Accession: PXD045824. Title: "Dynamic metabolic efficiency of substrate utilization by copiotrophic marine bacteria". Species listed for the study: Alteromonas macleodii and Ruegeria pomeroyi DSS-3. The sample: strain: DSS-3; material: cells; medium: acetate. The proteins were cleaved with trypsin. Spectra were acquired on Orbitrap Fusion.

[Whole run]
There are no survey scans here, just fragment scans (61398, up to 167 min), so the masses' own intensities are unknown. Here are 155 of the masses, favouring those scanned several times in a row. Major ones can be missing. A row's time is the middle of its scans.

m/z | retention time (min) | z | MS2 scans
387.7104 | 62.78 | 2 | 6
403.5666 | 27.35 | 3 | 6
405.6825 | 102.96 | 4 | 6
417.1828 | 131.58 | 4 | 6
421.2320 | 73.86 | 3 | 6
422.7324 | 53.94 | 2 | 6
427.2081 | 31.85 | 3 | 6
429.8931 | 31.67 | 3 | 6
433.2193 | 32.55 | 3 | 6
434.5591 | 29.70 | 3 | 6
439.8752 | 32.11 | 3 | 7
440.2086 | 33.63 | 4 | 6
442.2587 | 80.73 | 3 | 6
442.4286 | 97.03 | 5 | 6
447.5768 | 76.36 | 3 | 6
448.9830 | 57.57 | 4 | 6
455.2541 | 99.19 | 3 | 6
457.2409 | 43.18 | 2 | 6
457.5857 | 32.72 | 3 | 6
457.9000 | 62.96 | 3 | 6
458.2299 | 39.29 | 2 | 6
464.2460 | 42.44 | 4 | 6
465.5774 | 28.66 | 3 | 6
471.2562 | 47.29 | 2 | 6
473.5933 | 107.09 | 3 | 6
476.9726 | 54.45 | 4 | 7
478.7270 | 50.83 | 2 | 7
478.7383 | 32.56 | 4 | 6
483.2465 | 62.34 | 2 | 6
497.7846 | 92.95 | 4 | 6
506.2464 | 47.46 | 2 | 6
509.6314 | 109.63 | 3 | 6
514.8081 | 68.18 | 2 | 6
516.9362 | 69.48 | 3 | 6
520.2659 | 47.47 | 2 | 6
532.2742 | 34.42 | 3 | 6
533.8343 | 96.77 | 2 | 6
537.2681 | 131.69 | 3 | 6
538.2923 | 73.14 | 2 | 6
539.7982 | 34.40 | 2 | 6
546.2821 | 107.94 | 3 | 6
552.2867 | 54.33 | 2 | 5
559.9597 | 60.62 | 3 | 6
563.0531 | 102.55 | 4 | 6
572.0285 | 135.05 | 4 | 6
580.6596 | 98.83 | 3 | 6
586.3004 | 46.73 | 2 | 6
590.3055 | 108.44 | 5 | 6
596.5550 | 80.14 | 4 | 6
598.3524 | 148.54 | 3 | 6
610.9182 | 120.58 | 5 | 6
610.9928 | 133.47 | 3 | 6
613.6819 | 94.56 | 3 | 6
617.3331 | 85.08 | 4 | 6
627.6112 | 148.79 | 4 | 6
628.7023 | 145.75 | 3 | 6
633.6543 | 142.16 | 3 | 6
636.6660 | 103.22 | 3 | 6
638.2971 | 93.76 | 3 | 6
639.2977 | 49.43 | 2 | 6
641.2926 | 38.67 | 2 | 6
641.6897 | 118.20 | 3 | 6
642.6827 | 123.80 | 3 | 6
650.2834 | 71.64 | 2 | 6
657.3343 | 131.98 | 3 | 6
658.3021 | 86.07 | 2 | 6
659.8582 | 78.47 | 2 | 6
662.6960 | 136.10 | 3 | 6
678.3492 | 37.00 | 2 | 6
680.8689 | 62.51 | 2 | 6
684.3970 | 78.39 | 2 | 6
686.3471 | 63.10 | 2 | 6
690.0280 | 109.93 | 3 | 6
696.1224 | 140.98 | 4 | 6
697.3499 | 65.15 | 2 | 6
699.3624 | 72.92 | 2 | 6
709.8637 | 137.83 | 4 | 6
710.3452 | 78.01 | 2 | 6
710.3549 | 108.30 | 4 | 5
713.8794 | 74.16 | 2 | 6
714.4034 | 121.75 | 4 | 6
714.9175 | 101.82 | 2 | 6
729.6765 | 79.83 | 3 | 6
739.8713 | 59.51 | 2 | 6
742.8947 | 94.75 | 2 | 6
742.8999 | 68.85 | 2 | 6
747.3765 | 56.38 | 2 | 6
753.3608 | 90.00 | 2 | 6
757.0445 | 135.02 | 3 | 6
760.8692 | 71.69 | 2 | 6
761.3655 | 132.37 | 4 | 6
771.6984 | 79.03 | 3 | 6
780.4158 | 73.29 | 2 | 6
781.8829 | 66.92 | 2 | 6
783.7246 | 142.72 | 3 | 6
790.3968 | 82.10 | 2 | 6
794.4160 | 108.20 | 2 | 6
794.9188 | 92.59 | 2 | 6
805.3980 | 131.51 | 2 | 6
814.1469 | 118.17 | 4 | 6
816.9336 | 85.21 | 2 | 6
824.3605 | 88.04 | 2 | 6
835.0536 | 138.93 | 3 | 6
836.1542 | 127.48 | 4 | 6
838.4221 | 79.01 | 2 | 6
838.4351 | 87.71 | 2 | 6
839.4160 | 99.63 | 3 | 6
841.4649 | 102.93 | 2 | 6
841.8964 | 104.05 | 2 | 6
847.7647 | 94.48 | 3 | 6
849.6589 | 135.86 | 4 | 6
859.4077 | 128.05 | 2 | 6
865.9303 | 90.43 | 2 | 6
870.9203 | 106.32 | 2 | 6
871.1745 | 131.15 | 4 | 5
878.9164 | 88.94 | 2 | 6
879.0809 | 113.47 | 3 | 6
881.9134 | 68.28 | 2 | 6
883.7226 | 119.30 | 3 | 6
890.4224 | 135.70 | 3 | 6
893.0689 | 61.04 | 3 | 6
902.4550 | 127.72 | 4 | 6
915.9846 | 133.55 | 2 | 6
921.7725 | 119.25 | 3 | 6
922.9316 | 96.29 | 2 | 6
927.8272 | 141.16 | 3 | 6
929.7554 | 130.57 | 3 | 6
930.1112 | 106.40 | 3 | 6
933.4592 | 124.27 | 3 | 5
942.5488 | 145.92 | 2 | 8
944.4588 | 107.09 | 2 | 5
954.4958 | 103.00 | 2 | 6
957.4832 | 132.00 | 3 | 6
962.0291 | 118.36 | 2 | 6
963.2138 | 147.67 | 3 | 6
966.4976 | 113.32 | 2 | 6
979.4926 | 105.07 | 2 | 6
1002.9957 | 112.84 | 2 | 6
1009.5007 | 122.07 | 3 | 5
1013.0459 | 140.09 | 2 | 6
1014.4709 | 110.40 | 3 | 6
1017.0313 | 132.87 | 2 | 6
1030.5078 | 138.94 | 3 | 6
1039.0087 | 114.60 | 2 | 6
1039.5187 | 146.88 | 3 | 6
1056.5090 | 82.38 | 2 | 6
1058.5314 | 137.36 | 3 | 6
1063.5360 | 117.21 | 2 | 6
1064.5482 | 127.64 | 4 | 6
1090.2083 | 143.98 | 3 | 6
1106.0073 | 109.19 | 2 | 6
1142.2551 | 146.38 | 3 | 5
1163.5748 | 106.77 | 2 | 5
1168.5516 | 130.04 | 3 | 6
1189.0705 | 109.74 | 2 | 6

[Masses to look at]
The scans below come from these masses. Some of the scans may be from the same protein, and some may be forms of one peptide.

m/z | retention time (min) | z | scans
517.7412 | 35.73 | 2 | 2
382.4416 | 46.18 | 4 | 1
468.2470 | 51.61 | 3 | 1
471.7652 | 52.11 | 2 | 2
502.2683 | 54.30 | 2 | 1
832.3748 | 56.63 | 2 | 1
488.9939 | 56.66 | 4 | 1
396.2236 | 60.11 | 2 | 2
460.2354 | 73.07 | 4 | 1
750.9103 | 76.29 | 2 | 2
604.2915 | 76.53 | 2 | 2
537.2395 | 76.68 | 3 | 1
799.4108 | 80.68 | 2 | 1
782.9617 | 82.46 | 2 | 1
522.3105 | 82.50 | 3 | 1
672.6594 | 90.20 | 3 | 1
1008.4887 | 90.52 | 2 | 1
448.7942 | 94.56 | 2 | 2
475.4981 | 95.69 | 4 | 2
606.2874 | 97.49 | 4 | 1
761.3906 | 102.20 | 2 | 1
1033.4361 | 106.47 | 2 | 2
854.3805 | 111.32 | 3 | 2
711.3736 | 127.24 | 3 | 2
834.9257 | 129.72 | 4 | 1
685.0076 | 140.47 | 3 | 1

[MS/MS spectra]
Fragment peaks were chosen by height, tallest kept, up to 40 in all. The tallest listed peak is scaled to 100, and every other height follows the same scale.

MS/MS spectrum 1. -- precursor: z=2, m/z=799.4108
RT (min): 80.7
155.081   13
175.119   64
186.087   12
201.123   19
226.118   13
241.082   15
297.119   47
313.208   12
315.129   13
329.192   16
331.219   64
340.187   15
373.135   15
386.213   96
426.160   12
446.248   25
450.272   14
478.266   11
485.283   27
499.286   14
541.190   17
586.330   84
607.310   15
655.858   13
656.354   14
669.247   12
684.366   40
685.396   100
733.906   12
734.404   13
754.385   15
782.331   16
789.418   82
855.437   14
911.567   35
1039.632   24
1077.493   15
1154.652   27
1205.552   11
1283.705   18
Peaks accounted for: 175.12 (y1), 329.19 (y3), 386.21 (y4), 485.28 (y5), 586.33 (y6), 685.40 (y7), 911.57 (y9), 1039.63 (y10), 1154.65 (y11), 1283.71 (y12), 315.13 (b3), 297.12 (b3-18), 426.16 (b4-18), 541.19 (b5-18), 669.25 (b6-18), 782.33 (b7-18), 155.08 (int(GP)), 186.09 (int(GQ)), 201.12 (int(VT)), 373.14 (int(QED))
Peptide candidates:
- EGQEDQLIVTVGPGR (0.99)
Source protein: ABC transporter, transmembrane ATP-binding protein, putative (SPO0574, Q5LVX1)

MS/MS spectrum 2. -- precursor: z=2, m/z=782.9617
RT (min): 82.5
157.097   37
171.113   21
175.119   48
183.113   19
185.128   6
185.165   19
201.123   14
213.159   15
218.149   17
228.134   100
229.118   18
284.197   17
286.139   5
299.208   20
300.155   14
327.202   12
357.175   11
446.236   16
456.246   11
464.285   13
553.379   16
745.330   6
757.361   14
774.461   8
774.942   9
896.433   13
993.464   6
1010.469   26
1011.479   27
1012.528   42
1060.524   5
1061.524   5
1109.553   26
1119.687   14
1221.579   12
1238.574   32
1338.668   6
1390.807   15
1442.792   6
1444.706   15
Peaks accounted for: 175.12 (y1), 446.24 (y4), 213.16 (b2), 284.20 (b3), 553.38 (b5), 1119.69 (b10), 1390.81 (b13), 185.17 (a2)
Peptide candidates:
- LVALRPVIQEAAER (0.90)
Source protein: ABC transporter, transmembrane ATP-binding protein, putative (SPO0574, Q5LVX1)

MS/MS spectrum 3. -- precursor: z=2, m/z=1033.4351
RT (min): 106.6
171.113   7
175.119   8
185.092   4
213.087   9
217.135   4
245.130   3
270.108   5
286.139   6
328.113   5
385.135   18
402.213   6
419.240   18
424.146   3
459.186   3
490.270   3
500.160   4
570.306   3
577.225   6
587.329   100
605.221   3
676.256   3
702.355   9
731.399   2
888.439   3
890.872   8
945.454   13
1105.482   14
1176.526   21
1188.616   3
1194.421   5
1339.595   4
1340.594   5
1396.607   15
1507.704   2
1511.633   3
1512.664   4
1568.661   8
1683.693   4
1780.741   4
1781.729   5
Peaks accounted for: 175.12 (y1), 419.24 (y3), 490.27 (y4), 587.33 (y5), 702.36 (y6), 888.44 (y7), 945.45 (y8), 1105.48 (y9), 1176.53 (y10), 1339.60 (y11), 1396.61 (y12), 1511.63 (y13), 1568.66 (y14), 1683.69 (y15), 1780.74 (y16), 890.87 (y16^2+), 171.11 (b2), 286.14 (b3), 402.21 (y3-17), 570.31 (y5-17), 185.09 (int(DP-28)), 213.09 (int(DP)), 217.14 (int(PF-28)), 245.13 (int(PF)), 270.11 (int(PDG)), 328.11 (int(DPD)), 385.14 (int(DPDG)), 605.22 (int(PDGDGY)), 1340.59 (y11 M+1)
Peptide candidates:
- GLDPDGDGYAC(+57.02)GWDPAPFR (0.99)
Source protein: Excalibur calcium-binding domain-containing protein (SPO2968, Q5LP81)

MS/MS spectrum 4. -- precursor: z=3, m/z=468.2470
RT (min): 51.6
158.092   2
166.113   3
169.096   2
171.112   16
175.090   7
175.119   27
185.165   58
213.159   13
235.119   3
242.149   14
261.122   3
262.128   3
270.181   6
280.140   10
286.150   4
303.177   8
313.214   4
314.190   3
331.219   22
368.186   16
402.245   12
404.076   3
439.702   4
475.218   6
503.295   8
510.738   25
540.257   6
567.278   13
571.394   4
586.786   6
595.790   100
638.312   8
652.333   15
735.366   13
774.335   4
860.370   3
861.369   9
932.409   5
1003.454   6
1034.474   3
Peaks accounted for: 175.12 (y1), 331.22 (y2), 166.11 (y2^2+), 439.70 (y7^2+), 475.22 (y8^2+), 510.74 (y9^2+), 567.28 (y10^2+), 595.79 (y11^2+), 652.33 (y12^2+), 213.16 (b2), 270.18 (b3), 158.09 (y1-17), 314.19 (y2-17), 774.34 (y6-17), 861.37 (y7-17), 932.41 (y8-17), 586.79 (y11-18^2+), 185.17 (a2), 171.11 (int(IG)), 242.15 (int(GIA))
Peptide candidates:
- VIGIAASSEEDRR (0.99)
Source protein: ABC transporter, transmembrane ATP-binding protein, putative (SPO0574, Q5LVX1)

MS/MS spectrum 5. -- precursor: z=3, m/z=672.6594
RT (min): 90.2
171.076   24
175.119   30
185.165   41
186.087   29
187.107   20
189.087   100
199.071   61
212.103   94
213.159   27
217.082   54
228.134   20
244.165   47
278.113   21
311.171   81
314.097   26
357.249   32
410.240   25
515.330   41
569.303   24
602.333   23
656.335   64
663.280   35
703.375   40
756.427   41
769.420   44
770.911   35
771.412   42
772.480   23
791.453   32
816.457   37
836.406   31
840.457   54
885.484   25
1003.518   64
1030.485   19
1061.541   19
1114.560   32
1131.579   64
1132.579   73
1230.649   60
Peaks accounted for: 244.17 (y2), 569.30 (y5), 656.34 (y6), 769.42 (y7), 840.46 (y8), 1003.52 (y9), 1131.58 (y10), 1230.65 (y11), 770.91 (y14^2+), 217.08 (b2), 1114.56 (y10-17), 199.07 (b2-18), 314.10 (b3-18), 189.09 (a2), 212.10 (int(PN)), 228.13 (int(VQ)), 311.17 (int(PNV)), 410.24 (int(PNVV)), 771.41 (y14^2+ M+1)
Peptide candidates:
- DTDGSPNVVQYALSTSHPK (0.99)
Source protein: Excalibur calcium-binding domain-containing protein (SPO2968, Q5LP81)
Likely co-fragmented peptide: LVANMLTGAGIER, 2+, precursor 672.87. Ions: 175.12 (y1), 213.16 (b2), 703.38 (y7), 816.46 (y8), 1061.54 (y10), 1132.58 (y11)

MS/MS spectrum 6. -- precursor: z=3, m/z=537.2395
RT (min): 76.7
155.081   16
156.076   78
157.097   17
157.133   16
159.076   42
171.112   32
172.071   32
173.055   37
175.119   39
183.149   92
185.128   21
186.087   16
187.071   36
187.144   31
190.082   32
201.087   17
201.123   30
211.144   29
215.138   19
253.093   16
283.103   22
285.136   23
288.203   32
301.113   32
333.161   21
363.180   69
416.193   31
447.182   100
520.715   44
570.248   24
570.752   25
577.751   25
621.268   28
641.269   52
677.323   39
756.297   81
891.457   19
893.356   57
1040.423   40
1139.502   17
Peaks accounted for: 175.12 (y1), 363.18 (y3), 641.27 (y5), 756.30 (y6), 893.36 (y7), 447.18 (y7^2+), 1040.42 (y8), 520.72 (y8^2+), 570.25 (y9^2+), 173.06 (b2), 301.11 (b3), 283.10 (b3-18), 171.11 (int(AV)), 186.09 (int(GQ)), 253.09 (int(HD)), 285.14 (int(FH)), 570.75 (y9^2+ M+1)
Peptide candidates:
- DGQAVVFHDYDMGR (0.99)
Source protein: Glycerophosphoryl diester phosphodiesterase, putative (SPO3731, Q5LM33)

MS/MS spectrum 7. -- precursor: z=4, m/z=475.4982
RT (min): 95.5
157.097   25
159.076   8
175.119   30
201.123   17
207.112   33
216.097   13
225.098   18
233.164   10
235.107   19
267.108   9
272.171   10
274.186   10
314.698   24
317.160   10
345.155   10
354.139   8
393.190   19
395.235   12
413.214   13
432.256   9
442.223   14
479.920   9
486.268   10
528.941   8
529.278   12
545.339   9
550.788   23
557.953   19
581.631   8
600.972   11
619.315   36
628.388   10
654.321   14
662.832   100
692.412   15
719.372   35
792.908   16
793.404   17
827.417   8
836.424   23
Peaks accounted for: 175.12 (y1), 272.17 (y2), 628.39 (y5), 314.70 (y5^2+), 486.27 (y8^2+), 550.79 (y9^2+), 619.32 (y10^2+), 413.21 (y10^3+), 662.83 (y11^2+), 442.22 (y11^3+), 719.37 (y12^2+), 479.92 (y12^3+), 792.91 (y13^2+), 528.94 (y13^3+), 836.42 (y14^2+), 557.95 (y14^3+), 581.63 (y15^3+), 157.10 (b2), 654.32 (y11-17^2+), 827.42 (y14-18^2+), 159.08 (int(AS)), 201.12 (int(IS)), 207.11 (int(SF-28)), 216.10 (int(GAS)), 225.10 (int(SH)), 235.11 (int(SF)), 267.11 (int(HE)), 354.14 (int(SHE)), 529.28 (y13^3+ M+1), 793.40 (y13^2+ M+1)
Peptide candidates:
- VGASFISHEVEDLSRPR (0.99)
Source protein: Glycerophosphoryl diester phosphodiesterase, putative (SPO3731, Q5LM33)

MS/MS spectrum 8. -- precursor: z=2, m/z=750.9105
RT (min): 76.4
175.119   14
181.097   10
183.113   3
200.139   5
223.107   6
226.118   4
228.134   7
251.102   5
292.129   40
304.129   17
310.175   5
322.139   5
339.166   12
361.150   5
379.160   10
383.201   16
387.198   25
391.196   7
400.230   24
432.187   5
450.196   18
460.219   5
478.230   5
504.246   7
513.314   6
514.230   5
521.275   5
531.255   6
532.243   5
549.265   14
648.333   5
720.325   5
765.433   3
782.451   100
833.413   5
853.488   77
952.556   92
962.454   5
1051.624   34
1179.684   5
Peaks accounted for: 175.12 (y1), 400.23 (y3), 513.31 (y4), 782.45 (y7), 853.49 (y8), 952.56 (y9), 1051.62 (y10), 1179.68 (y11), 322.14 (b3), 450.20 (b4), 549.27 (b5), 648.33 (b6), 383.20 (y3-17), 304.13 (b3-18), 432.19 (b4-18), 531.26 (b5-18), 532.24 (b5-17), 200.14 (int(QV-28)), 223.11 (int(SY-28)), 226.12 (int(PQ)), 228.13 (int(QV)), 251.10 (int(SY)), 292.13 (int(YQ)), 361.15 (int(SYQ-18)), 379.16 (int(SYQ)), 391.20 (int(YQV)), 478.23 (int(SYQV))
Peptide candidates:
- ASYQVVAPTALPQR (0.99)
Source protein: Excalibur calcium-binding domain-containing protein (SPO2968, Q5LP81)

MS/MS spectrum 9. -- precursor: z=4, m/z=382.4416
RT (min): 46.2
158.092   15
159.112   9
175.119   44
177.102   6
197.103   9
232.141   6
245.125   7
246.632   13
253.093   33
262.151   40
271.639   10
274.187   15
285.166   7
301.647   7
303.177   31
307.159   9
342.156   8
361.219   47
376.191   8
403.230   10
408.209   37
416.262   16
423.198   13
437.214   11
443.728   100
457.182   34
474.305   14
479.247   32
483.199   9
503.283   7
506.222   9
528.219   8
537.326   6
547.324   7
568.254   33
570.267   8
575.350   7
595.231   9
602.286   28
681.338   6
Peaks accounted for: 175.12 (y1), 262.15 (y2), 376.19 (y3), 602.29 (y5), 301.65 (y5^2+), 408.21 (y7^2+), 443.73 (y8^2+), 479.25 (y9^2+), 342.16 (b3), 457.18 (b4), 570.27 (b5), 158.09 (y1-17), 245.13 (y2-17), 177.10 (a2), 253.09 (int(HD)), 285.17 (int(AGR)), 437.21 (int(HDIA))
Peptide candidates:
- GFHDIAAGRPENSR (0.99)
Source protein: Glycerophosphoryl diester phosphodiesterase, putative (SPO3731, Q5LM33)

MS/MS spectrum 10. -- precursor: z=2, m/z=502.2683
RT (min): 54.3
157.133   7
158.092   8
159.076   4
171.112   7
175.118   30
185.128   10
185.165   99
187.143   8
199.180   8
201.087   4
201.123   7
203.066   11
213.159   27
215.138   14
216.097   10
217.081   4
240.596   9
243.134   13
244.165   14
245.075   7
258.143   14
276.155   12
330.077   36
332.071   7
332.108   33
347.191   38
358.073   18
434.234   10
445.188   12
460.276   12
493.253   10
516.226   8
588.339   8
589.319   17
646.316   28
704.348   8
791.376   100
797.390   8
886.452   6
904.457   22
Peaks accounted for: 276.16 (y2), 347.19 (y3), 460.28 (y4), 589.32 (y5), 704.35 (y6), 791.38 (y7), 904.46 (y8), 213.16 (b2), 258.14 (y2-18), 886.45 (y8-18), 185.17 (a2), 157.13 (int(IA-28)), 185.13 (int(IA)), 201.09 (int(AE)), 201.12 (int(LS)), 203.07 (int(SD)), 215.14 (int(EI-28)), 217.08 (int(DE-28)), 243.13 (int(EI)), 245.08 (int(DE)), 332.11 (int(SDE)), 445.19 (int(LSDE))
Peptide candidates:
- VLSDEIAEK (0.99)
Source protein: Class II aldolase/adducin N-terminal domain protein (SPO3749, Q5LM15)

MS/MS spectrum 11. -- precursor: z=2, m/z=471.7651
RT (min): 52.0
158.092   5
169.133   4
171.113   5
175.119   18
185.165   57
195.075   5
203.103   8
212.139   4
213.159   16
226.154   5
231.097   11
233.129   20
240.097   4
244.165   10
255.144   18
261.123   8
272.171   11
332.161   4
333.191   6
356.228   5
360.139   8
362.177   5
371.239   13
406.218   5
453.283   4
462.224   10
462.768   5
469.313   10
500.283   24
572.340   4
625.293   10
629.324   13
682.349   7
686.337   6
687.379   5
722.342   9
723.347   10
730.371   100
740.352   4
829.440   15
Peaks accounted for: 175.12 (y1), 272.17 (y2), 371.24 (y3), 500.28 (y4), 629.32 (y5), 730.37 (y6), 829.44 (y7), 213.16 (b2), 158.09 (y1-17), 255.14 (y2-17), 406.22 (y7-18^2+), 185.17 (a2), 203.10 (int(TE-28)), 231.10 (int(TE)), 360.14 (int(TEE))
Peptide candidates:
- IVTEEVPR (0.99)
Source protein: ABC transporter, transmembrane ATP-binding protein, putative (SPO0574, Q5LVX1)
Likely co-fragmented peptide: KVQPYAPYEASR, 3+, precursor 470.24. Ions: 356.23 (b3), 453.28 (b4), 625.29 (y5), 687.38 (b6), 722.34 (y6)

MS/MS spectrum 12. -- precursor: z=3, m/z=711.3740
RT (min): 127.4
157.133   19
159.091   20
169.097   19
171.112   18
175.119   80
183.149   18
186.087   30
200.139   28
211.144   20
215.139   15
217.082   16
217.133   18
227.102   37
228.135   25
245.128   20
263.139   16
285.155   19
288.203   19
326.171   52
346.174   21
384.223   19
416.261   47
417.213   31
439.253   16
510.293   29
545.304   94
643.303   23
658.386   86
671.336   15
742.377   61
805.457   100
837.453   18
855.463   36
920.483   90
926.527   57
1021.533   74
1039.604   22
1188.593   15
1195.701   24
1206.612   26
Peaks accounted for: 175.12 (y1), 288.20 (y2), 416.26 (y3), 545.30 (y4), 658.39 (y5), 805.46 (y6), 920.48 (y7), 1021.53 (y8), 1206.61 (y10), 169.10 (b2), 417.21 (b4), 643.30 (b6), 742.38 (b7), 855.46 (b8), 1188.59 (y10-18), 837.45 (b8-18), 186.09 (int(GQ)), 217.08 (int(TD)), 217.13 (int(PF-28)), 227.10 (int(PE)), 245.13 (int(PF)), 326.17 (int(PEV)), 346.17 (int(PFT)), 439.25 (int(PEVL)), 510.29 (int(PEVLA)), 671.34 (int(PFTPEV))
Peptide candidates:
- APFTPEVLAGQTDFLEQIR (0.99)
Source protein: ABC transporter, transmembrane ATP-binding protein, putative (SPO0574, Q5LVX1)

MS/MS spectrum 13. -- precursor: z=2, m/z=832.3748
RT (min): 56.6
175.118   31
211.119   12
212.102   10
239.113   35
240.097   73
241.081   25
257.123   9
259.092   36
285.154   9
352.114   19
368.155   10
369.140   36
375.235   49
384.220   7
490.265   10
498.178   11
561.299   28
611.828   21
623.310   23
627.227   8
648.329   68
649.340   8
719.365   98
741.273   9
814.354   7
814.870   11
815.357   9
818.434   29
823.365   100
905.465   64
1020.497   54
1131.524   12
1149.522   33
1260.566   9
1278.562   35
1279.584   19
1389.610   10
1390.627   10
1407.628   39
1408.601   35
Peaks accounted for: 175.12 (y1), 375.24 (y3), 490.27 (y4), 561.30 (y5), 648.33 (y6), 719.37 (y7), 818.43 (y8), 905.47 (y9), 1020.50 (y10), 1149.52 (y11), 1278.56 (y12), 1407.63 (y13), 257.12 (b2), 1131.52 (y11-18), 1260.57 (y12-18), 1389.61 (y13-18), 239.11 (b2-18), 240.10 (b2-17), 368.16 (b3-18), 369.14 (b3-17), 498.18 (b4-17), 627.23 (b5-17), 741.27 (b6-18), 823.37 (prec-18^2+), 241.08 (int(EE-18)), 259.09 (int(EE))
Peptide candidates:
- QQEEEDSVASADLSR (0.99)
Source protein: ABC transporter, transmembrane ATP-binding protein, putative (SPO0574, Q5LVX1)

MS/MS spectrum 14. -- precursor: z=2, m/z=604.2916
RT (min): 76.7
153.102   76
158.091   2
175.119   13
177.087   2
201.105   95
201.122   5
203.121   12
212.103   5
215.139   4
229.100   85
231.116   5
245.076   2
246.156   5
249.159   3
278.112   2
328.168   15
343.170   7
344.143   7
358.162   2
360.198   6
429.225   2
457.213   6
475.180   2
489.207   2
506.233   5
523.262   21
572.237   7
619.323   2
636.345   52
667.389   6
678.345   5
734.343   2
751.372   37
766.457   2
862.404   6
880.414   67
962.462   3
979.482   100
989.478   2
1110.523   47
Peaks accounted for: 175.12 (y1), 246.16 (y2), 360.20 (y3), 523.26 (y4), 636.35 (y5), 751.37 (y6), 880.41 (y7), 979.48 (y8), 1110.52 (y9), 229.10 (b2), 328.17 (b3), 457.21 (b4), 572.24 (b5), 158.09 (y1-17), 343.17 (y3-17), 506.23 (y4-17), 619.32 (y5-17), 734.34 (y6-17), 862.40 (y7-18), 962.46 (y8-17), 201.11 (a2), 203.12 (int(MV-28)), 231.12 (int(MV)), 245.08 (int(ED)), 278.11 (int(YN)), 344.14 (int(VED)), 358.16 (int(EDI))
Peptide candidates:
- PMVEDIYNAR (0.90)
Source protein: TRAP transporter, periplasmic protein (SPO1112, Q5LUE2)

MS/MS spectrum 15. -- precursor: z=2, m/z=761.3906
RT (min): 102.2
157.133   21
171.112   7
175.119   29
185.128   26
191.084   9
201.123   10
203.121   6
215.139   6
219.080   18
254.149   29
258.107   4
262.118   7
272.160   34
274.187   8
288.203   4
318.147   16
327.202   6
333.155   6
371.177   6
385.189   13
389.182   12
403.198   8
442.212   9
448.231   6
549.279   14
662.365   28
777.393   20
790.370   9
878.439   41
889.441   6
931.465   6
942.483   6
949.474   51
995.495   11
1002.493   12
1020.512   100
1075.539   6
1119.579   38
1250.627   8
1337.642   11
Peaks accounted for: 175.12 (y1), 288.20 (y2), 448.23 (y3), 549.28 (y4), 662.37 (y5), 777.39 (y6), 878.44 (y7), 949.47 (y8), 1020.51 (y9), 1119.58 (y10), 1250.63 (y11), 1337.64 (y12), 185.13 (b2), 272.16 (b3), 403.20 (b4), 931.47 (y8-18), 1002.49 (y9-18), 254.15 (b3-18), 385.19 (b4-18), 157.13 (a2), 171.11 (int(VA)), 191.08 (int(SM-28)), 201.12 (int(LS)), 215.14 (int(IT)), 219.08 (int(SM)), 318.15 (int(SMV)), 389.18 (int(SMVA))
Peptide candidates:
- ALSMVAATDITC(+57.02)LR (0.99)
Source protein: ABC transporter, transmembrane ATP-binding protein, putative (SPO0574, Q5LVX1)

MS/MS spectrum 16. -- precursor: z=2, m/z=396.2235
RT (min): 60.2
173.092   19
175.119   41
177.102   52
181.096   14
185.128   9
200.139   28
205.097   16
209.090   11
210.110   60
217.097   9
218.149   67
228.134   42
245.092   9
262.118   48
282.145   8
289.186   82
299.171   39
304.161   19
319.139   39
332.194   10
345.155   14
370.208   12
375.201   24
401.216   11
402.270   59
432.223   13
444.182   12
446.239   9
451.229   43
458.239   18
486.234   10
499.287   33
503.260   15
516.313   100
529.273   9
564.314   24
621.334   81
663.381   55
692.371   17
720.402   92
Peaks accounted for: 218.15 (y2), 289.19 (y3), 402.27 (y4), 516.31 (y5), 663.38 (y6), 332.19 (y6^2+), 720.40 (y7), 503.26 (b5), 200.14 (y2-18), 499.29 (y5-17), 486.23 (b5-17), 177.10 (int(GF-28)), 185.13 (int(LA)), 205.10 (int(GF)), 228.13 (int(NL)), 262.12 (int(FN)), 299.17 (int(NLA)), 319.14 (int(GFN)), 370.21 (int(NLAA)), 375.20 (int(FNL)), 432.22 (int(GFNL)), 446.24 (int(FNLA))
Peptide candidates:
- AGFNLAAK (0.99)
Source protein: Excalibur calcium-binding domain-containing protein (SPO2968, Q5LP81)

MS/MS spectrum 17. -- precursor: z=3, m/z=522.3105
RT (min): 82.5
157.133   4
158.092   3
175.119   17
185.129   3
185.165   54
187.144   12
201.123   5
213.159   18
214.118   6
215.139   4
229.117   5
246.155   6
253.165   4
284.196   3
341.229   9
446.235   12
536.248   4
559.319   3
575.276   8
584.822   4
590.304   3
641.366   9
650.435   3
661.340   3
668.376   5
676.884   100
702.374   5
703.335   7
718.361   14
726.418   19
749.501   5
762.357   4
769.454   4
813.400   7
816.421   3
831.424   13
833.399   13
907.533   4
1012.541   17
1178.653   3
Same neutral mass as scan 2, at another charge and at about the same time. Shared peaks include that scan's b2, b3, y1 and y4.
Peaks accounted for: 175.12 (y1), 446.24 (y4), 575.28 (y5), 703.34 (y6), 816.42 (y7), 1012.54 (y9), 584.82 (y10^2+), 641.37 (y11^2+), 676.88 (y12^2+), 726.42 (y13^2+), 213.16 (b2), 284.20 (b3), 650.44 (b6), 749.50 (b7), 158.09 (y1-17), 668.38 (y12-17^2+), 185.17 (a2), 157.13 (int(AL-28)), 185.13 (int(AL)), 341.23 (int(ALR))
Peptide candidates:
- LVALRPVIQEAAER (0.99)
Source protein: ABC transporter, transmembrane ATP-binding protein, putative (SPO0574, Q5LVX1)

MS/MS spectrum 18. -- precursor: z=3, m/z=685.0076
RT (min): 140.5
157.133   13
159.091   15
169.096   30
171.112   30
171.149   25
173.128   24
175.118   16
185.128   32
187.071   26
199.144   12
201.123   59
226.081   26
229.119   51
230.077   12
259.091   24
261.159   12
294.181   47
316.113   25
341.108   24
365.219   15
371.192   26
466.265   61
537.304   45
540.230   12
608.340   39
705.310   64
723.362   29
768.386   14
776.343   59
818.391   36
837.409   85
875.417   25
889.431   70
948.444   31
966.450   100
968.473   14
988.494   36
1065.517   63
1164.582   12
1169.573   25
Peaks accounted for: 294.18 (y2), 365.22 (y3), 466.27 (y4), 537.30 (y5), 608.34 (y6), 723.36 (y7), 837.41 (y8), 966.45 (y9), 1065.52 (y10), 1164.58 (y11), 171.11 (b2), 705.31 (b6), 818.39 (b7), 889.43 (b8), 988.49 (b9), 948.44 (y9-18), 540.23 (b5-18), 157.13 (int(LA-28)), 171.15 (int(VV-28)), 185.13 (int(LA)), 187.07 (int(GE)), 199.14 (int(VV)), 201.12 (int(VE-28)), 229.12 (int(VE)), 230.08 (int(ND)), 259.09 (int(EE)), 261.16 (int(FL)), 316.11 (int(GEE))
Peptide candidates:
- IGEEEFLAVVENDAATAFK (0.99)
Source protein: ABC transporter, transmembrane ATP-binding protein, putative (SPO0574, Q5LVX1)

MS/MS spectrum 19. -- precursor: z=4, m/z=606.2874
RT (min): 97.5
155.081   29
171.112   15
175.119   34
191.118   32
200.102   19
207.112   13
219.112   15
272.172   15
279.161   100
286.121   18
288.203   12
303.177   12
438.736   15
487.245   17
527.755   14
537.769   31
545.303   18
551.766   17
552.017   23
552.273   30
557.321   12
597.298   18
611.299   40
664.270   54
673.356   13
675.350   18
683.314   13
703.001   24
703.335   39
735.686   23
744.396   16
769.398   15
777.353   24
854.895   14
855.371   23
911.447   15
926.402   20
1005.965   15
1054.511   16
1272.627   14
Peaks accounted for: 175.12 (y1), 272.17 (y2), 279.16 (y4^2+), 769.40 (y6), 487.25 (y8^2+), 537.77 (y9^2+), 611.30 (y10^2+), 675.35 (y11^2+), 854.90 (y14^2+), 911.45 (y15^2+), 703.00 (y18^3+), 551.77 (y19^4+), 219.11 (b2), 191.12 (a2), 155.08 (int(PG)), 286.12 (int(PGM)), 552.02 (y19^4+ M+1), 552.27 (y19^4+ M+2), 703.34 (y18^3+ M+1)
Peptide candidates:
- FAPPGMIDEDKFTGFPDERPR (0.90)
Source protein: ABC transporter, transmembrane ATP-binding protein, putative (SPO0574, Q5LVX1)

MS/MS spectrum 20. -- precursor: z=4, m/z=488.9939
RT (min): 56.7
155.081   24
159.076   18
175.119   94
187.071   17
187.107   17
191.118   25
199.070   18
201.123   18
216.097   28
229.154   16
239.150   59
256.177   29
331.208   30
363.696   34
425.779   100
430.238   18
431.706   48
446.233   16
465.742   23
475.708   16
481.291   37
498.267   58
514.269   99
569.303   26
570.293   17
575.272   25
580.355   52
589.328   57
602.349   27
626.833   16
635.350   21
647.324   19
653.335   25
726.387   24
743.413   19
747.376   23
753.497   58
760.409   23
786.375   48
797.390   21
Peaks accounted for: 175.12 (y1), 589.33 (y5), 726.39 (y6), 363.70 (y6^2+), 465.74 (y8^2+), 514.27 (y9^2+), 256.18 (b2), 481.29 (b4), 653.34 (b6), 797.39 (b8), 239.15 (b2-17)
Peptide candidates:
- VRPQGDSGEPGFHAETLR (0.99)
Source protein: ABC transporter, transmembrane ATP-binding protein, putative (SPO0574, Q5LVX1)

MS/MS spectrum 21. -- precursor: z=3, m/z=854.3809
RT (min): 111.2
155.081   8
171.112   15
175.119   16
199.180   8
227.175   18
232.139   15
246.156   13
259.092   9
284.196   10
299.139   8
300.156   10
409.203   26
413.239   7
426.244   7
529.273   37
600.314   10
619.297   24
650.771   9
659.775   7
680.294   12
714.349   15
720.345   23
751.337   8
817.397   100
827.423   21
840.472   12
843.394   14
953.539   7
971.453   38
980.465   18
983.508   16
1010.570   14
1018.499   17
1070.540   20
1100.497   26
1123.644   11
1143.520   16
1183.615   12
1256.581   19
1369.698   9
Peaks accounted for: 175.12 (y1), 246.16 (y2), 680.29 (y6), 751.34 (y7), 1018.50 (y10)
Peptide candidates:
- AGNSADPYHSDWLEPGLAGFDDAR (0.60)
Source protein: ABC transporter, transmembrane ATP-binding protein, putative (SPO0574, Q5LVX1), if the peptide is right
Likely co-fragmented peptide: LGIPLKEQMILAGVEGAENAPAEGR, 3+, precursor 855.12. Ions: 171.11 (b2), 232.14 (y2), 284.20 (b3), 529.27 (y5), 714.35 (y7), 843.39 (y8), 971.45 (y10), 1010.57 (b9), 1100.50 (y11), 1256.58 (y13)

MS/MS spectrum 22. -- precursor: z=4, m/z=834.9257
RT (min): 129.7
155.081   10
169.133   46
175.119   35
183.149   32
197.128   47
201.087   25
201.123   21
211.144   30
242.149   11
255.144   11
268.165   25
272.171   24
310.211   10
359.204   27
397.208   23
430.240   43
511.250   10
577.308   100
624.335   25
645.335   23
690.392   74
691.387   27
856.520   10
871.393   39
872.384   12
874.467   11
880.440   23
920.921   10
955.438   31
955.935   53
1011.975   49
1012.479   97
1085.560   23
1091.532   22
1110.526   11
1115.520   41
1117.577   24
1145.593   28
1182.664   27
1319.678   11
Peaks accounted for: 175.12 (y1), 272.17 (y2), 359.20 (y3), 430.24 (y4), 577.31 (y5), 690.39 (y6), 242.15 (b3), 1115.52 (b11), 871.39 (b16^2+), 955.44 (b18^2+), 1011.98 (b19^2+), 255.14 (y2-17), 169.13 (int(PV-28)), 183.15 (int(LP-28)), 197.13 (int(PV)), 201.09 (int(AE)), 211.14 (int(LP)), 268.17 (int(PVA)), 310.21 (int(LPV)), 397.21 (int(PVAE)), 511.25 (int(PVAEN)), 624.34 (int(PVAENL)), 955.94 (b18^2+ M+1), 1012.48 (b19^2+ M+1)
Peptide candidates:
- AGLAGQAHFFDPDHYNPALPVAENLLFASPR selected as M+1 (0.85)
Source protein: ABC transporter, transmembrane ATP-binding protein, putative (SPO0574, Q5LVX1)

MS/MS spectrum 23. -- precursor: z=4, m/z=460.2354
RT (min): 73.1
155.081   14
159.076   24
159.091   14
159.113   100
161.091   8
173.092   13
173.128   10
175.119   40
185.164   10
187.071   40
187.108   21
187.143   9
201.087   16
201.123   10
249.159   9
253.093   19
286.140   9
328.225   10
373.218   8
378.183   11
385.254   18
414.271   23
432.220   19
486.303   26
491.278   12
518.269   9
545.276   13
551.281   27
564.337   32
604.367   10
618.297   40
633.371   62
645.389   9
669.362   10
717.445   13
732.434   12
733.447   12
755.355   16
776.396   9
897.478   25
Peaks accounted for: 175.12 (y1), 432.22 (y3), 618.30 (y4), 755.36 (y5), 378.18 (y5^2+), 551.28 (y13^3+), 187.11 (b2), 159.11 (a2), 159.09 (imm. W)
Peptide candidates:
- SVTSLRPNIDHWQER (0.90)
Source protein: Class II aldolase/adducin N-terminal domain protein (SPO3749, Q5LM15)

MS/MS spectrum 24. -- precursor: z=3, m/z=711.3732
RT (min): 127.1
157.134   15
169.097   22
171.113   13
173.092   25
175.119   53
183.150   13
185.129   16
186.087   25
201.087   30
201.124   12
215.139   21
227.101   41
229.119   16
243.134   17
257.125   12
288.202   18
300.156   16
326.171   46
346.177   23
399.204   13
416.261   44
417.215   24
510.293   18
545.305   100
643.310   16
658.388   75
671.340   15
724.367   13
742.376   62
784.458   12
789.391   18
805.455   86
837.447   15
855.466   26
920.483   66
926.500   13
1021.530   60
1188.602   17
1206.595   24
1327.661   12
Same precursor as scan 12 and at about the same time. Shared peaks include scan 12's y1, y2, y3, y4, y5, y6, y7 and y8.
Peaks accounted for: 175.12 (y1), 288.20 (y2), 416.26 (y3), 545.31 (y4), 658.39 (y5), 805.46 (y6), 920.48 (y7), 1021.53 (y8), 169.10 (b2), 417.22 (b4), 643.31 (b6), 742.38 (b7), 855.47 (b8), 926.50 (b9), 1327.66 (b13), 1188.60 (y10-18), 399.20 (b4-18), 724.37 (b7-18), 837.45 (b8-18), 157.13 (int(LA-28)), 185.13 (int(LA)), 186.09 (int(GQ)), 201.12 (int(EV-28)), 215.14 (int(LE-28)), 227.10 (int(PE)), 229.12 (int(EV)), 243.13 (int(LE)), 257.13 (int(AGQ)), 326.17 (int(PEV)), 346.18 (int(PFT)), 510.29 (int(PEVLA)), 671.34 (int(PFTPEV))
Peptide candidates:
- APFTPEVLAGQTDFLEQIR (0.99)
Source protein: ABC transporter, transmembrane ATP-binding protein, putative (SPO0574, Q5LVX1)

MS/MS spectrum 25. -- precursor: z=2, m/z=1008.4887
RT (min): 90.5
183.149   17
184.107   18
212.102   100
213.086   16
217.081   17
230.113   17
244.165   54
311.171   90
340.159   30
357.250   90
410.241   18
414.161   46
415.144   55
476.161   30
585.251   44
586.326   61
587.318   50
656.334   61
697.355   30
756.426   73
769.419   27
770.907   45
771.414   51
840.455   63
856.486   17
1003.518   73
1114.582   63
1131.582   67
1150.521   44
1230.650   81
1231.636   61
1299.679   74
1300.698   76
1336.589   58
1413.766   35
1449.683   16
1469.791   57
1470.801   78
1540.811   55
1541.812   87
Same neutral mass as scan 5, in a different charge state and at about the same time. Shared peaks include scan 5's y2, y6, y7, y8, y9, y10, y11 and y14^2+.
Peaks accounted for: 244.17 (y2), 656.33 (y6), 769.42 (y7), 840.46 (y8), 1003.52 (y9), 1131.58 (y10), 1230.65 (y11), 1540.81 (y14), 770.91 (y14^2+), 217.08 (b2), 476.16 (b5), 311.17 (int(PNV)), 410.24 (int(PNVV)), 771.41 (y14^2+ M+1), 1541.81 (y14 M+1)
Peptide candidates:
- DTDGSPNVVQYALSTSHPK (0.99)
Source protein: Excalibur calcium-binding domain-containing protein (SPO2968, Q5LP81)
Likely co-fragmented peptide: QTSDIGLGQSTAVGIGGDPIK, 2+, precursor 1007.53. Ions: 230.11 (b2), 357.25 (y3), 756.43 (y8), 1299.68 (y14), 1469.79 (y16)

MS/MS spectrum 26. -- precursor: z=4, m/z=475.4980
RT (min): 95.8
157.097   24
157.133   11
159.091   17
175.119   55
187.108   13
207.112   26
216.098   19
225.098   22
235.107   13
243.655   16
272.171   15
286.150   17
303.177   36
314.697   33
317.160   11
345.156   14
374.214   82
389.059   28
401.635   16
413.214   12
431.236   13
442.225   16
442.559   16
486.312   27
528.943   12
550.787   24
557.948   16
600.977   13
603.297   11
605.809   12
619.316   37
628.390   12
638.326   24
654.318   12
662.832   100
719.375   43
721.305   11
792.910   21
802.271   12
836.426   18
The same precursor as scan 7 and at about the same time. Recurring here: that scan's y10^3+, y11^2+, y11^3+, y12^2+, y13^2+, y13^3+, y14^2+ and y14^3+.
Peaks accounted for: 175.12 (y1), 272.17 (y2), 628.39 (y5), 314.70 (y5^2+), 550.79 (y9^2+), 619.32 (y10^2+), 413.21 (y10^3+), 662.83 (y11^2+), 442.23 (y11^3+), 719.38 (y12^2+), 792.91 (y13^2+), 528.94 (y13^3+), 836.43 (y14^2+), 557.95 (y14^3+), 157.10 (b2), 654.32 (y11-17^2+), 207.11 (int(SF-28)), 216.10 (int(GAS)), 225.10 (int(SH)), 235.11 (int(SF)), 442.56 (y11^3+ M+1)
Peptide candidates:
- VGASFISHEVEDLSRPR (0.99)
Source protein: Glycerophosphoryl diester phosphodiesterase, putative (SPO3731, Q5LM33)

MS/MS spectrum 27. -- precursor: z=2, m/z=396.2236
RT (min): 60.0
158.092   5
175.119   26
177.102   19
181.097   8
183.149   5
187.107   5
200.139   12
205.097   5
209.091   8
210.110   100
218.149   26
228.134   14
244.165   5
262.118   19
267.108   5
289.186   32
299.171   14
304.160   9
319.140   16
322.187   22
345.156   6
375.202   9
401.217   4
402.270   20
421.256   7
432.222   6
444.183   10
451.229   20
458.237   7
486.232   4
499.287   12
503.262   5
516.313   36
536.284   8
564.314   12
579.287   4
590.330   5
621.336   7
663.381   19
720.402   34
The same precursor as scan 16 and at about the same time. Recurring here: that scan's b5, y2, y3, y4, y5, y6 and y7.
Peaks accounted for: 218.15 (y2), 289.19 (y3), 402.27 (y4), 516.31 (y5), 663.38 (y6), 720.40 (y7), 503.26 (b5), 200.14 (y2-18), 499.29 (y5-17), 486.23 (b5-17), 299.17 (int(NLA)), 319.14 (int(GFN)), 375.20 (int(FNL)), 432.22 (int(GFNL))
Peptide candidates:
- AGFNLAAK (0.99)
Source protein: Excalibur calcium-binding domain-containing protein (SPO2968, Q5LP81)
Likely co-fragmented peptide: ALHEAGADVFR, 3+, precursor 395.87. Ions: 175.12 (y1), 322.19 (b3), 421.26 (y3), 451.23 (b4), 536.28 (y4), 579.29 (b6)

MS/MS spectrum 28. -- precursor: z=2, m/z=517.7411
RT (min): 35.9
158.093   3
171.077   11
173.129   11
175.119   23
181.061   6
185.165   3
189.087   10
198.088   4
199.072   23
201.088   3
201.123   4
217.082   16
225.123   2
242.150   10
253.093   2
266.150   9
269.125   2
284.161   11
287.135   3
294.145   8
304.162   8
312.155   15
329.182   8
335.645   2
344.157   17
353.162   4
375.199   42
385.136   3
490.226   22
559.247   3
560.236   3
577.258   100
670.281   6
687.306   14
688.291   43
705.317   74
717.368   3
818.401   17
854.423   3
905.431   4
Peaks accounted for: 175.12 (y1), 304.16 (y2), 375.20 (y3), 490.23 (y4), 577.26 (y5), 705.32 (y6), 353.16 (y6^2+), 818.40 (y7), 905.43 (y8), 217.08 (b2), 158.09 (y1-17), 287.14 (y2-17), 559.25 (y5-18), 560.24 (y5-17), 687.31 (y6-18), 688.29 (y6-17), 344.16 (y6-18^2+), 199.07 (b2-18), 312.16 (b3-18), 189.09 (a2), 173.13 (int(SI-28)), 201.09 (int(AE)), 201.12 (int(SI)), 242.15 (int(IQ)), 329.18 (int(SIQ))
Peptide candidates:
- ESIQSDAER (0.99)
Source protein: Excalibur calcium-binding domain-containing protein (SPO2968, Q5LP81)

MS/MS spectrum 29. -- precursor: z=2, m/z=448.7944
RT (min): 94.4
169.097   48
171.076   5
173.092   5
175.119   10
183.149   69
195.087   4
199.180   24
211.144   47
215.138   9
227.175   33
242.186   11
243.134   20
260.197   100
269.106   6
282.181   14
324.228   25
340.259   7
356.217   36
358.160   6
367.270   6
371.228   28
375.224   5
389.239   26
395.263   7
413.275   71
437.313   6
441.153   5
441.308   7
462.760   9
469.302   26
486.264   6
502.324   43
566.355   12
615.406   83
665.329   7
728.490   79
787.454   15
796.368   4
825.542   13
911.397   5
Peaks accounted for: 260.20 (y2), 389.24 (y3), 502.32 (y4), 615.41 (y5), 728.49 (y6), 825.54 (y7), 413.28 (y7^2+), 169.10 (b2), 282.18 (b3), 395.26 (b4), 242.19 (y2-18), 371.23 (y3-18), 367.27 (a4), 183.15 (int(PL-28)), 199.18 (int(LL-28)), 211.14 (int(PL)), 215.14 (int(IE-28)), 227.18 (int(LL)), 243.13 (int(IE)), 324.23 (int(PLL)), 340.26 (int(LLI)), 356.22 (int(LIE)), 437.31 (int(PLLI)), 469.30 (int(LLIE)), 566.36 (int(PLLIE))
Peptide candidates:
- APLLIELK (0.99)
Source protein: Glycerophosphoryl diester phosphodiesterase, putative (SPO3731, Q5LM33)

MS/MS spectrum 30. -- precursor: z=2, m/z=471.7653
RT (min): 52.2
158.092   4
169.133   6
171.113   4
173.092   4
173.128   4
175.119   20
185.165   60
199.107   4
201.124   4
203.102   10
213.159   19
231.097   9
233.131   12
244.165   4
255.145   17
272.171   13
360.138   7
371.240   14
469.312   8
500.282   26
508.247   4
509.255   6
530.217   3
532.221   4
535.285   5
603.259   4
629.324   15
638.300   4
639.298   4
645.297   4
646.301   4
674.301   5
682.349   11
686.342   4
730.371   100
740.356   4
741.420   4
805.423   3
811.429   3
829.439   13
The same precursor as scan 11 and at about the same time. The peaks in common include that scan's b2, y1, y2, y3, y4, y5, y6 and y7.
Peaks accounted for: 175.12 (y1), 272.17 (y2), 371.24 (y3), 500.28 (y4), 629.32 (y5), 730.37 (y6), 829.44 (y7), 213.16 (b2), 158.09 (y1-17), 255.15 (y2-17), 811.43 (y7-18), 185.17 (a2), 173.13 (int(VT-28)), 201.12 (int(VT)), 203.10 (int(TE-28)), 231.10 (int(TE)), 360.14 (int(TEE))
Peptide candidates:
- IVTEEVPR (0.99)
Source protein: ABC transporter, transmembrane ATP-binding protein, putative (SPO0574, Q5LVX1)

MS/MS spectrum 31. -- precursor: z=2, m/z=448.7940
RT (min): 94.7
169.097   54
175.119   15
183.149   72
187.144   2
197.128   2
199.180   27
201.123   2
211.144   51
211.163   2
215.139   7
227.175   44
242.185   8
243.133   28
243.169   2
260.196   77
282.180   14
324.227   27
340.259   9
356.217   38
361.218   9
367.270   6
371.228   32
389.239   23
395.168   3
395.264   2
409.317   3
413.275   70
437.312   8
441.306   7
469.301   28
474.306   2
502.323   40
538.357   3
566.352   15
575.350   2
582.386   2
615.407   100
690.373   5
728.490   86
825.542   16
The same precursor as scan 29 and at about the same time. The peaks in common include that scan's b4, y2, y3, y4, y5, y6, y7 and y7^2+.
Peaks accounted for: 260.20 (y2), 389.24 (y3), 502.32 (y4), 615.41 (y5), 728.49 (y6), 825.54 (y7), 413.28 (y7^2+), 169.10 (b2), 282.18 (b3), 395.26 (b4), 242.19 (y2-18), 243.17 (y2-17), 371.23 (y3-18), 367.27 (a4), 183.15 (int(PL-28)), 199.18 (int(LL-28)), 211.14 (int(PL)), 215.14 (int(IE-28)), 227.18 (int(LL)), 243.13 (int(IE)), 324.23 (int(PLL)), 340.26 (int(LLI)), 356.22 (int(LIE)), 437.31 (int(PLLI)), 469.30 (int(LLIE)), 566.35 (int(PLLIE))
Peptide candidates:
- APLLIELK (0.99)
Source protein: Glycerophosphoryl diester phosphodiesterase, putative (SPO3731, Q5LM33)

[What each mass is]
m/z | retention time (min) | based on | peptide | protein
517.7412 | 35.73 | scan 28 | ESIQSDAER | Excalibur calcium-binding domain-containing protein (Q5LP81)
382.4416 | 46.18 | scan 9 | GFHDIAAGRPENSR | Glycerophosphoryl diester phosphodiesterase, putative (Q5LM33)
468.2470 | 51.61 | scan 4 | VIGIAASSEEDRR | ABC transporter, transmembrane ATP-binding protein, putative (Q5LVX1)
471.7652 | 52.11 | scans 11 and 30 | IVTEEVPR | ABC transporter, transmembrane ATP-binding protein, putative (Q5LVX1)
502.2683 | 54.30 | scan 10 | VLSDEIAEK | Class II aldolase/adducin N-terminal domain protein (Q5LM15)
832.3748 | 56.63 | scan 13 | QQEEEDSVASADLSR | ABC transporter, transmembrane ATP-binding protein, putative (Q5LVX1)
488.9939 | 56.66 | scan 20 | VRPQGDSGEPGFHAETLR | ABC transporter, transmembrane ATP-binding protein, putative (Q5LVX1)
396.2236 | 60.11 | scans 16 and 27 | AGFNLAAK | Excalibur calcium-binding domain-containing protein (Q5LP81)
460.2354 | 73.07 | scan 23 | SVTSLRPNIDHWQER | Class II aldolase/adducin N-terminal domain protein (Q5LM15)
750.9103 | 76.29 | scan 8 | ASYQVVAPTALPQR | Excalibur calcium-binding domain-containing protein (Q5LP81)
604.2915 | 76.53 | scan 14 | PMVEDIYNAR | TRAP transporter, periplasmic protein (Q5LUE2)
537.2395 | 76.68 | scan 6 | DGQAVVFHDYDMGR | Glycerophosphoryl diester phosphodiesterase, putative (Q5LM33)
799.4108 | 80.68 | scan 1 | EGQEDQLIVTVGPGR | ABC transporter, transmembrane ATP-binding protein, putative (Q5LVX1)
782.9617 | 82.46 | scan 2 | LVALRPVIQEAAER | ABC transporter, transmembrane ATP-binding protein, putative (Q5LVX1)
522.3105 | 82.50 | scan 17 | LVALRPVIQEAAER | ABC transporter, transmembrane ATP-binding protein, putative (Q5LVX1)
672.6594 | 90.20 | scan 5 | DTDGSPNVVQYALSTSHPK | Excalibur calcium-binding domain-containing protein (Q5LP81)
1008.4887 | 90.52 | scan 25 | DTDGSPNVVQYALSTSHPK | Excalibur calcium-binding domain-containing protein (Q5LP81)
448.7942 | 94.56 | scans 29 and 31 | APLLIELK | Glycerophosphoryl diester phosphodiesterase, putative (Q5LM33)
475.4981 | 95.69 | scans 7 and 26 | VGASFISHEVEDLSRPR | Glycerophosphoryl diester phosphodiesterase, putative (Q5LM33)
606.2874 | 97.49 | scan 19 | FAPPGMIDEDKFTGFPDERPR | ABC transporter, transmembrane ATP-binding protein, putative (Q5LVX1)
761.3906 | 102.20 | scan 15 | ALSMVAATDITC(+57.02)LR | ABC transporter, transmembrane ATP-binding protein, putative (Q5LVX1)
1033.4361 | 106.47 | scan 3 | GLDPDGDGYAC(+57.02)GWDPAPFR | Excalibur calcium-binding domain-containing protein (Q5LP81)
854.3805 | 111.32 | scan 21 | AGNSADPYHSDWLEPGLAGFDDAR (uncertain) | ABC transporter, transmembrane ATP-binding protein, putative (Q5LVX1), if the peptide is right
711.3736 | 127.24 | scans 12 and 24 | APFTPEVLAGQTDFLEQIR | ABC transporter, transmembrane ATP-binding protein, putative (Q5LVX1)
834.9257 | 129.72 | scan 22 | AGLAGQAHFFDPDHYNPALPVAENLLFASPR selected as M+1 | ABC transporter, transmembrane ATP-binding protein, putative (Q5LVX1)
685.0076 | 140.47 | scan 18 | IGEEEFLAVVENDAATAFK | ABC transporter, transmembrane ATP-binding protein, putative (Q5LVX1)

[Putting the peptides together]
- Scans 1, 2, 4, 11, 12, 13, 15, 17, 18, 19, 20, 22, 24 and 30: 11 peptides of ABC transporter, transmembrane ATP-binding protein, putative (SPO0574, Q5LVX1). These scans cover residues 353-373, 406-418, 478-495, 559-622, 876-898, 961-975 and 989-1021 of its 1032 residues. Scan 21 may belong here too.
- Scans 3, 5, 8, 16, 25, 27 and 28: 5 peptides of Excalibur calcium-binding domain-containing protein (SPO2968, Q5LP81). These scans cover residues 189-197, 203-235, 243-250 and 280-298 of its 303 residues.
- Scans 6, 7, 9, 26, 29 and 31: 4 peptides of Glycerophosphoryl diester phosphodiesterase, putative (SPO3731, Q5LM33). These scans cover residues 18-31, 53-66, 109-116 and 197-213 of its 252 residues.
- Scans 10 and 23: 2 peptides of Class II aldolase/adducin N-terminal domain protein (SPO3749, Q5LM15). These scans cover residues 2-16 and 211-219 of its 251 residues.